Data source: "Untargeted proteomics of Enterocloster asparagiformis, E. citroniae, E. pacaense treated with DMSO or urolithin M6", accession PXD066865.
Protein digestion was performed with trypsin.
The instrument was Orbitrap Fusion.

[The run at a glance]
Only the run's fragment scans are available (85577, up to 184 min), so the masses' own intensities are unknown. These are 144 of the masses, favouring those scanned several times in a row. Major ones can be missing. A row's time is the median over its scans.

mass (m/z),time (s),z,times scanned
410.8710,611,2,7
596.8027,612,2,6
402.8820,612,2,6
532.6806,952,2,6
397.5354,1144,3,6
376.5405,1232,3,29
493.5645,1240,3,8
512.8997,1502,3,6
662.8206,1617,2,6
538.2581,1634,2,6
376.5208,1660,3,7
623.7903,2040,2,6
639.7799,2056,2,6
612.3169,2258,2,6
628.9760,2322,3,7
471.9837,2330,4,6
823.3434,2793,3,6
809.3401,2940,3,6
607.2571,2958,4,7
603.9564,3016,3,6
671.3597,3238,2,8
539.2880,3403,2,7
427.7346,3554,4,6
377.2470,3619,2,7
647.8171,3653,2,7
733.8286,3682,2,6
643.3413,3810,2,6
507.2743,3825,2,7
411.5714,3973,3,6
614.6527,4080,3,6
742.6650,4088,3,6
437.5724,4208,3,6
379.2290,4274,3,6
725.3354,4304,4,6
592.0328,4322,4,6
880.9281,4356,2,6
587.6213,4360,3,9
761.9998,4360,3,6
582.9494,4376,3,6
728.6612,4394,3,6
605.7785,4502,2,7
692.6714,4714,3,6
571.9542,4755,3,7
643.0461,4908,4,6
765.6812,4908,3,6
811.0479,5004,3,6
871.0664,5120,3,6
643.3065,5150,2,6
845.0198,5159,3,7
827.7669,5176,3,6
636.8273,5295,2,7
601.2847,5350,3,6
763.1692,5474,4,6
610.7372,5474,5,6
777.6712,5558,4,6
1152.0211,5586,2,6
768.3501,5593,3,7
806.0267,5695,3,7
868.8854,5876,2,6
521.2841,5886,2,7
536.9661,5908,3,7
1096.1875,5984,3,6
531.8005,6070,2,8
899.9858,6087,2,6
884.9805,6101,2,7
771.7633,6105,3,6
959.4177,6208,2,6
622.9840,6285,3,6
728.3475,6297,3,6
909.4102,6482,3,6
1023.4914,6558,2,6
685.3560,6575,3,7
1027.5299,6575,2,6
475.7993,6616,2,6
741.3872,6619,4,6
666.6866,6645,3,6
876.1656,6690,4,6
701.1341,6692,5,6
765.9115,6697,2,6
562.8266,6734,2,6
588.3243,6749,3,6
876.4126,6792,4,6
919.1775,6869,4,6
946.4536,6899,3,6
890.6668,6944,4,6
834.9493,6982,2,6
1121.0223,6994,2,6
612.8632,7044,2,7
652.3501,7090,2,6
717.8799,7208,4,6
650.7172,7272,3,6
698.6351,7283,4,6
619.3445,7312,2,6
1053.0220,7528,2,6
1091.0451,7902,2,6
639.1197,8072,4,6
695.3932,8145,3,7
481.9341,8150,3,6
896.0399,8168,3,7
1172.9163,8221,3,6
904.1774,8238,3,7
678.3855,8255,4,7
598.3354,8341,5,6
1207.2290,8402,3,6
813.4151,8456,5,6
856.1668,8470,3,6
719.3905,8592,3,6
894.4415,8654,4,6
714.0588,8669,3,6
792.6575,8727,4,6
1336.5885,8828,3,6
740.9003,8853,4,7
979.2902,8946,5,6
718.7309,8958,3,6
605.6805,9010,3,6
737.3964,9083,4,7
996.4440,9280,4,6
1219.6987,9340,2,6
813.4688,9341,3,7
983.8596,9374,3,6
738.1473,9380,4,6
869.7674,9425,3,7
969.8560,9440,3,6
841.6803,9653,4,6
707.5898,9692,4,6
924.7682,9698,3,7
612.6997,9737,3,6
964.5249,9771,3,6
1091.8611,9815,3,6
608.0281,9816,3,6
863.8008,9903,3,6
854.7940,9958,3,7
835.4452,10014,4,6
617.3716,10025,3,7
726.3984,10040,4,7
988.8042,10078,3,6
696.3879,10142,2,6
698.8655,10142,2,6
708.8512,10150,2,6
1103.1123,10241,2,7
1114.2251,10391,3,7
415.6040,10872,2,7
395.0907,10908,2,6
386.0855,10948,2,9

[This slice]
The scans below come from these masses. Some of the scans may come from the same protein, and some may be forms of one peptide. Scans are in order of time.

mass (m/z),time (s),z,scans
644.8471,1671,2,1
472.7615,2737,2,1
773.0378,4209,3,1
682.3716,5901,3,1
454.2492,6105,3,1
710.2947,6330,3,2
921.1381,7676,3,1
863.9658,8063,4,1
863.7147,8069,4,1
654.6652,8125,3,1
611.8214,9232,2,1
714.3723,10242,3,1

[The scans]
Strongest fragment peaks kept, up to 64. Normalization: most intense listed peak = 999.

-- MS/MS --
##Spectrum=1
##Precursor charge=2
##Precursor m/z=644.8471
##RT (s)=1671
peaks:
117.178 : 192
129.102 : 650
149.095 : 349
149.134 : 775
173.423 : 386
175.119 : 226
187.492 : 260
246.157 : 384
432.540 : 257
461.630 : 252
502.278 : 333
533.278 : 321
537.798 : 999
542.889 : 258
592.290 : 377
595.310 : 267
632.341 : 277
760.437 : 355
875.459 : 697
Peptide call: VDAKDKVTGEAR - 0.99
Fragment ions: y1 = 175.119 | y2 = 246.157 | y9++ = 502.278 | y5 = 533.278 | y10++ = 537.798 | y11++ = 595.310 | y6 = 632.341 | y7 = 760.437 | y8 = 875.459

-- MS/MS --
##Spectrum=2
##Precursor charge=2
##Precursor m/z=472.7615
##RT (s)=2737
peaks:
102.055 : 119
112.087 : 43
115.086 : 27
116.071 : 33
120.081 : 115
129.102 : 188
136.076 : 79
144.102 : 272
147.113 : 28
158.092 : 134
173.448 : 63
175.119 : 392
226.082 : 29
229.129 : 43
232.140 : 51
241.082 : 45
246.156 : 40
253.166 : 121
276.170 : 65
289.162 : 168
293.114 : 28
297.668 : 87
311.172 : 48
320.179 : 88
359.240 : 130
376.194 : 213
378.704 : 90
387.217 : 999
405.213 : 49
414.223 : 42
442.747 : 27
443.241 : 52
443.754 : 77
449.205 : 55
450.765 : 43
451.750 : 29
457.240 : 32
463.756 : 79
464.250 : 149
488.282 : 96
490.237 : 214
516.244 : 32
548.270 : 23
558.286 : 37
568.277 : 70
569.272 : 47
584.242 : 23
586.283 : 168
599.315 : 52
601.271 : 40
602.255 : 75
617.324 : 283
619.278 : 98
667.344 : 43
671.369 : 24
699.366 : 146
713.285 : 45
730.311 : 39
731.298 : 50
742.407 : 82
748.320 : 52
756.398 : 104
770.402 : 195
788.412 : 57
Peptide call: no reliable match

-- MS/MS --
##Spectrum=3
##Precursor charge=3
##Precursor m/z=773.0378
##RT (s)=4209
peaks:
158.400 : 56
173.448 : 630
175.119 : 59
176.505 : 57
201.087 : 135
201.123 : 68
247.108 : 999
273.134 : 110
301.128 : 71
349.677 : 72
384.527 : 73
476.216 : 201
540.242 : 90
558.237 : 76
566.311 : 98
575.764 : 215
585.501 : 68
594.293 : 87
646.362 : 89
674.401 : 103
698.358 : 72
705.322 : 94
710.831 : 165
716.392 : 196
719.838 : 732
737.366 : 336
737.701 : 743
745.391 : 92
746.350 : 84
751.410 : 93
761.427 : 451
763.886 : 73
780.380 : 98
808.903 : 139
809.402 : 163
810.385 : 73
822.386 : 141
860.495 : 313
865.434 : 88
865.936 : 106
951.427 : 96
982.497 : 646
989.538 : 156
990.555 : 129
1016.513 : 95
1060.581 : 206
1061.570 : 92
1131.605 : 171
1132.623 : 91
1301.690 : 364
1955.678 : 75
Peptide call: no confident match

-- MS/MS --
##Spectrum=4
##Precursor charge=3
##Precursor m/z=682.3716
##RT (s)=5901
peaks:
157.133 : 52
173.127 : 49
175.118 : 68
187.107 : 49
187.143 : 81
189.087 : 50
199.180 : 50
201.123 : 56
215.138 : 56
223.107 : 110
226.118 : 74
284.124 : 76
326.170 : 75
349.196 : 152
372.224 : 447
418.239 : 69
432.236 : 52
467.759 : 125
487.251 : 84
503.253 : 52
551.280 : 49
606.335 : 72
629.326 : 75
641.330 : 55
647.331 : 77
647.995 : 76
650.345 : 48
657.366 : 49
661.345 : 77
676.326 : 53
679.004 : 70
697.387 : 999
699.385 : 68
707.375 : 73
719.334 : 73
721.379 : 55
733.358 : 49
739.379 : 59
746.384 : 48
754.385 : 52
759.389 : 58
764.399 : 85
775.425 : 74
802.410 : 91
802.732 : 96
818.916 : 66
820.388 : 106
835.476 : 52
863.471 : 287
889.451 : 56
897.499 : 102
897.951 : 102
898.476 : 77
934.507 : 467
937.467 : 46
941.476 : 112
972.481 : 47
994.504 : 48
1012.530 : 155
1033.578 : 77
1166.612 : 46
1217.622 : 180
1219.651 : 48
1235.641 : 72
Peptide call: NAVLHATGVAVDSLPLDPQK - 0.99
Fragment ions: internal-SL-CO = 173.127 | internal-SL = 201.123 | internal-PQ = 226.118 | internal-PLD = 326.170 | y6++ = 349.196 | y3 = 372.224 | b9++ = 432.236 | b10++ = 467.759 | y4 = 487.251 | internal-PLDPQ = 551.280 | b6 = 606.335 | y13-NH3++ = 661.345 | y6 = 697.387 | b7 = 707.375 | b8-H2O = 746.384 | b8 = 764.399 | a9 = 835.476 | b9 = 863.471 | y8 = 897.499 | b10 = 934.507 | b19-NH3++ = 941.476 | y9 = 1012.530 | b11 = 1033.578 | b13-H2O = 1217.622 | b13 = 1235.641

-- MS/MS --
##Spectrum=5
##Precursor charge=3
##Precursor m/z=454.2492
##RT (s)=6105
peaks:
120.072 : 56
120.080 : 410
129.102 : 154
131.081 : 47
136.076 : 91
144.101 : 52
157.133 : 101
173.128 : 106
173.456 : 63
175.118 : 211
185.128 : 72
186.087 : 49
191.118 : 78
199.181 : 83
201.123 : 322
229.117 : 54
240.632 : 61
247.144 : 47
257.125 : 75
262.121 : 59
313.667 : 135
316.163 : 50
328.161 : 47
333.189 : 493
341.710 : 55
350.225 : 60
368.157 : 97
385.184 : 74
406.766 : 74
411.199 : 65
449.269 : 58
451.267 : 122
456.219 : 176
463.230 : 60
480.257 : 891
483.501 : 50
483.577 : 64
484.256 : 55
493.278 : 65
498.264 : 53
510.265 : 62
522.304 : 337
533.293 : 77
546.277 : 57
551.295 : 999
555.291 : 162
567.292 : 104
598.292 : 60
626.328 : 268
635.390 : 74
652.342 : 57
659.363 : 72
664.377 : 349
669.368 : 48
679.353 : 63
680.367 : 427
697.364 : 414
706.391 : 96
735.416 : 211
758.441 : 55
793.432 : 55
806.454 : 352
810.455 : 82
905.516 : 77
Peptide call: AGGAQAVAALAFGTR - 0.99
Fragment ions: imm(F) = 120.080 | internal-AL-CO = 157.133 | y1 = 175.118 | internal-AL = 185.128 | b3 = 186.087 | y4++ = 240.632 | b4 = 257.125 | y3-NH3 = 316.163 | internal-GAQA = 328.161 | y3 = 333.189 | b5-NH3 = 368.157 | b5 = 385.184 | b6 = 456.219 | y4-NH3 = 463.230 | y4 = 480.257 | y5 = 551.295 | b7 = 555.291 | b8 = 626.328 | y6 = 664.377 | a9 = 669.368 | b9-H2O = 679.353 | b9 = 697.364 | y7 = 735.416 | y8 = 806.454 | b10 = 810.455 | y9 = 905.516

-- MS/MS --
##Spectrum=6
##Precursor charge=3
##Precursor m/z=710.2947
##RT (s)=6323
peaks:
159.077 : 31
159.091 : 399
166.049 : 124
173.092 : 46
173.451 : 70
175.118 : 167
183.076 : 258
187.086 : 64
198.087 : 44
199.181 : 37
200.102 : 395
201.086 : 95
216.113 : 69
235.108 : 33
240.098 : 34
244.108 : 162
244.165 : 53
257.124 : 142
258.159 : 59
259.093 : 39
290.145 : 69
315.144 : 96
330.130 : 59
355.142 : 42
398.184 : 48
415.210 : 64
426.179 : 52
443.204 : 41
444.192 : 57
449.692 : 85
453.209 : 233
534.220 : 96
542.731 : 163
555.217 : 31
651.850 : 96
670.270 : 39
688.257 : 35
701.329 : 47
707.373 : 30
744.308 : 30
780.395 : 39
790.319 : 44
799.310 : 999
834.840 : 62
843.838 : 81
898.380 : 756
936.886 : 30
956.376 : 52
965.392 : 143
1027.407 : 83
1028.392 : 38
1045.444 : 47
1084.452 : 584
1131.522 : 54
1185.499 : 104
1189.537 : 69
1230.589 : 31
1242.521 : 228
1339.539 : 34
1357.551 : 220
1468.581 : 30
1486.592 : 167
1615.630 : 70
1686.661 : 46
Peptide call: none found

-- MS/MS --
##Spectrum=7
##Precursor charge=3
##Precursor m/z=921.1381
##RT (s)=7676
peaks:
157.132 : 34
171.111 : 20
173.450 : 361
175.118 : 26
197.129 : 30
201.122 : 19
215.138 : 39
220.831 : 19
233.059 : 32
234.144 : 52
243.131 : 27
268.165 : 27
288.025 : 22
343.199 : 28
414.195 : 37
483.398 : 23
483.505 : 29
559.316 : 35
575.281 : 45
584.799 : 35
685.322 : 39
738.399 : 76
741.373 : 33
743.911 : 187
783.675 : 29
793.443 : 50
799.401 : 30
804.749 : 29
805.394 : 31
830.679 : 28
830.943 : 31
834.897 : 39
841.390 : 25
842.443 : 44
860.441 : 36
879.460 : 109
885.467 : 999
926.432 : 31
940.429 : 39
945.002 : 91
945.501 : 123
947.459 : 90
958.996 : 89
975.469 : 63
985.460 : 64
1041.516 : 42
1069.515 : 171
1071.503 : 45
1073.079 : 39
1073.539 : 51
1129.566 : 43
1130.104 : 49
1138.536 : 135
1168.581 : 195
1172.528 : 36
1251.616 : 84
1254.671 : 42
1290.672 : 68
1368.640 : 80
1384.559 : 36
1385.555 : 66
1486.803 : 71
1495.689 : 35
Peptide call: none found

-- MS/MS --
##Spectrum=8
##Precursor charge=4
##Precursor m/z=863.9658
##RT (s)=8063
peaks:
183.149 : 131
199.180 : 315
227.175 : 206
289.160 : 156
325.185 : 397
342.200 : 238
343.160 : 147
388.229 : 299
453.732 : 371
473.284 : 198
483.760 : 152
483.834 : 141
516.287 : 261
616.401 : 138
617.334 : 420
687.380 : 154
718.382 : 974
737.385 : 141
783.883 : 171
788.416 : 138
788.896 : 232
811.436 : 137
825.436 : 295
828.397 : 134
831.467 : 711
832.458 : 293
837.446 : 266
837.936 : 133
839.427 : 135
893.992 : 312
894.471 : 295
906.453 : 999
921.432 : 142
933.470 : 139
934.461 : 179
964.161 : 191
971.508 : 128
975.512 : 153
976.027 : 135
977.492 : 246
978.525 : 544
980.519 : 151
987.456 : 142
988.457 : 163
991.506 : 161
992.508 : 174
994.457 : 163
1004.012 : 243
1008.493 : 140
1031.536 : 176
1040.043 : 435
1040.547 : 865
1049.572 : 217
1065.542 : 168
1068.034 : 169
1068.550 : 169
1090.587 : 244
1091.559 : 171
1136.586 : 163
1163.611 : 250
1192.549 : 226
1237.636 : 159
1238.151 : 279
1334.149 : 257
Peptide call: VIKPYIGGGFGNKQDVLYEPLNAFLTTQVGGR picked at isotope +1 - 0.90
Fragment ions: y3 = 289.160 | internal-PLN = 325.185 | internal-QDV = 343.160 | y4 = 388.229 | y5 = 516.287 | y6 = 617.334 | y13++ = 687.380 | y7 = 718.382 | y21+++ = 788.416 | b23+++ = 825.436 | y8 = 831.467 | b16++ = 837.446 | b17++ = 893.992 | y25+++ = 894.471 | b18++ = 975.512 | y9 = 978.525 | b19-NH3++ = 1031.536 | b19++ = 1040.043 | b19++ isotope = 1040.547 | y10 = 1049.572 | b21-NH3++ = 1136.586 | y11 = 1163.611 | b23++ = 1237.636

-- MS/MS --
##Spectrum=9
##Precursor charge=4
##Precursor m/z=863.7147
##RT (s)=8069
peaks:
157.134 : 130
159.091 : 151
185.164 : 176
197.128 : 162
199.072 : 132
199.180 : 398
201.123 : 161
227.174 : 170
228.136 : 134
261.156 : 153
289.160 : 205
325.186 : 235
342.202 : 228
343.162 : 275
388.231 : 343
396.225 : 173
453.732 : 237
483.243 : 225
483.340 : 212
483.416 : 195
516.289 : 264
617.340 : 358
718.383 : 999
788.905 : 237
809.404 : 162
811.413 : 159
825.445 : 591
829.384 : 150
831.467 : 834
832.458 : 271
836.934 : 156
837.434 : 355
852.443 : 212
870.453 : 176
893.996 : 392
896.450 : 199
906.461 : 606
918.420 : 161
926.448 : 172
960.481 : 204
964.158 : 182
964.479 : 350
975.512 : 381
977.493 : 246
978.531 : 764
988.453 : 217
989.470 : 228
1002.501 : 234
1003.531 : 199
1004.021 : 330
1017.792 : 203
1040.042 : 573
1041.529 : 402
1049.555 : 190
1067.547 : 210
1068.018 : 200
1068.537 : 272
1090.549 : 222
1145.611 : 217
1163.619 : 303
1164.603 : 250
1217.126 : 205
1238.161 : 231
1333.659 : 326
Peptide call: VIKPYIGGGFGNKQDVLYEPLNAFLTTQVGGR - 0.90
Fragment ions: a2 = 185.164 | internal-IGG = 228.136 | y3 = 289.160 | internal-PLN = 325.186 | internal-QDV = 343.162 | y4 = 388.231 | internal-PLNA = 396.225 | y5 = 516.289 | y6 = 617.340 | y7 = 718.383 | b23+++ = 825.445 | y8 = 831.467 | b17++ = 893.996 | b18++ = 975.512 | y9 = 978.531 | b19++ = 1040.042 | y10 = 1049.555 | y11-H2O = 1145.611 | y11 = 1163.619

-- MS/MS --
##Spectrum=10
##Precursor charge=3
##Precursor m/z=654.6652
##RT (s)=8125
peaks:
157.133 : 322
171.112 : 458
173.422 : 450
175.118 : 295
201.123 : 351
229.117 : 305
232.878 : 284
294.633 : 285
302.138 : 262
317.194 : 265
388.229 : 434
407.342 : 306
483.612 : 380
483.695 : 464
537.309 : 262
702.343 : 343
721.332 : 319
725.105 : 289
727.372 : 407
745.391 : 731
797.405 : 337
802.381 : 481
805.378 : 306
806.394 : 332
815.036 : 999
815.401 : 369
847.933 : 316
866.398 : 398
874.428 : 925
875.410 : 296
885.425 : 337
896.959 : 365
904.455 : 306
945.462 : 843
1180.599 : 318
Peptide call: VYGDDIAAVIAEDEIAAAR - 0.90
Fragment ions: y1 = 175.118 | y3 = 317.194 | y4 = 388.229 | y7-H2O = 727.372 | y7 = 745.391 | b8 = 805.378 | y8 = 874.428 | b9 = 904.455 | y9 = 945.462

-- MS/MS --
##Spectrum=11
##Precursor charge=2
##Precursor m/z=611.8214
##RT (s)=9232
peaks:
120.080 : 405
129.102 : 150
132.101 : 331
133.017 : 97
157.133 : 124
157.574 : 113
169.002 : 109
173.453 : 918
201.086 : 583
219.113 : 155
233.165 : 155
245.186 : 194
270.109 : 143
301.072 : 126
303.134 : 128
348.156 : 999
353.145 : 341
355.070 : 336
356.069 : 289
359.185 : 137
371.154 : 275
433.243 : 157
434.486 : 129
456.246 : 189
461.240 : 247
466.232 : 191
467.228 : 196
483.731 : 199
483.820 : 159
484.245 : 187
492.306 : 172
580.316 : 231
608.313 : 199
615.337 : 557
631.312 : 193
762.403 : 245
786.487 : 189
Peptide call: AEFIFPDGTII - 0.99
Fragment ions: imm(F) = 120.080 | y1 = 132.101 | b2 = 201.086 | y2 = 245.186 | internal-PDG = 270.109 | b3 = 348.156 | internal-PDGT = 371.154 | a4 = 433.243 | b4 = 461.240 | a5 = 580.316 | b5 = 608.313 | y6 = 615.337 | y7 = 762.403

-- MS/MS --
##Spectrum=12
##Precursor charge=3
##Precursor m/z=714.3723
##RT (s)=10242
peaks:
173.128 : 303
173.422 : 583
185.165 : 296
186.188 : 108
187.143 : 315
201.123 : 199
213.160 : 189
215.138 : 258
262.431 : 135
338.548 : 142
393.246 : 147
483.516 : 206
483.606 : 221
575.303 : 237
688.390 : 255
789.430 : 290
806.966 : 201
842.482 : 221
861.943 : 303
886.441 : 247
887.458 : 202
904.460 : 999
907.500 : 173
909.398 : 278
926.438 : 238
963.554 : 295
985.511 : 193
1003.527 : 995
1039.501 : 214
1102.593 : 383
Peptide call: SLDNYGYILVVDTLEEAVK - 0.90
Fragment ions: a2 = 173.128 | internal-LV-CO = 185.165 | internal-TL-CO = 187.143 | b2 = 201.123 | internal-LV = 213.160 | internal-TL = 215.138 | y5 = 575.303 | y6 = 688.390 | y7 = 789.430 | y8-H2O = 886.441 | y8 = 904.460 | b8-NH3 = 909.398 | b8 = 926.438 | y9-H2O = 985.511 | y9 = 1003.527 | b9 = 1039.501 | y10 = 1102.593

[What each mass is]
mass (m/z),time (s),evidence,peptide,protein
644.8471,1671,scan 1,VDAKDKVTGEAR,a variant or close relative of xdhA
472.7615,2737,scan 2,unassigned,-
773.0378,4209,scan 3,unassigned,-
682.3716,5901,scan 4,NAVLHATGVAVDSLPLDPQK,xdhA
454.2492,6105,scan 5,AGGAQAVAALAFGTR,hisD
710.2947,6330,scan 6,unassigned,-
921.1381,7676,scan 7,unassigned,-
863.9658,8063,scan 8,VIKPYIGGGFGNKQDVLYEPLNAFLTTQVGGR picked at isotope +1,xdhA
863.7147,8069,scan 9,VIKPYIGGGFGNKQDVLYEPLNAFLTTQVGGR,xdhA
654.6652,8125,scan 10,VYGDDIAAVIAEDEIAAAR,xdhA
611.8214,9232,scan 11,AEFIFPDGTII,Transcriptional regulator with XRE-family HTH domain (A0ABV2G1W1)
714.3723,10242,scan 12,SLDNYGYILVVDTLEEAVK,hisD

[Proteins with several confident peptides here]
- Scans 1, 4, 8, 9 and 10: 4 peptides of Xanthine dehydrogenase molybdenum-binding subunit (xdhA, A0AA41K5H6, Enterocloster citroniae) or of its close relatives.
- Scans 5 and 12: 2 peptides of Histidinol dehydrogenase (hisD, C0D0I4, [Clostridium] asparagiforme). These scans cover residues 187-201 and 301-319 of its 429 residues.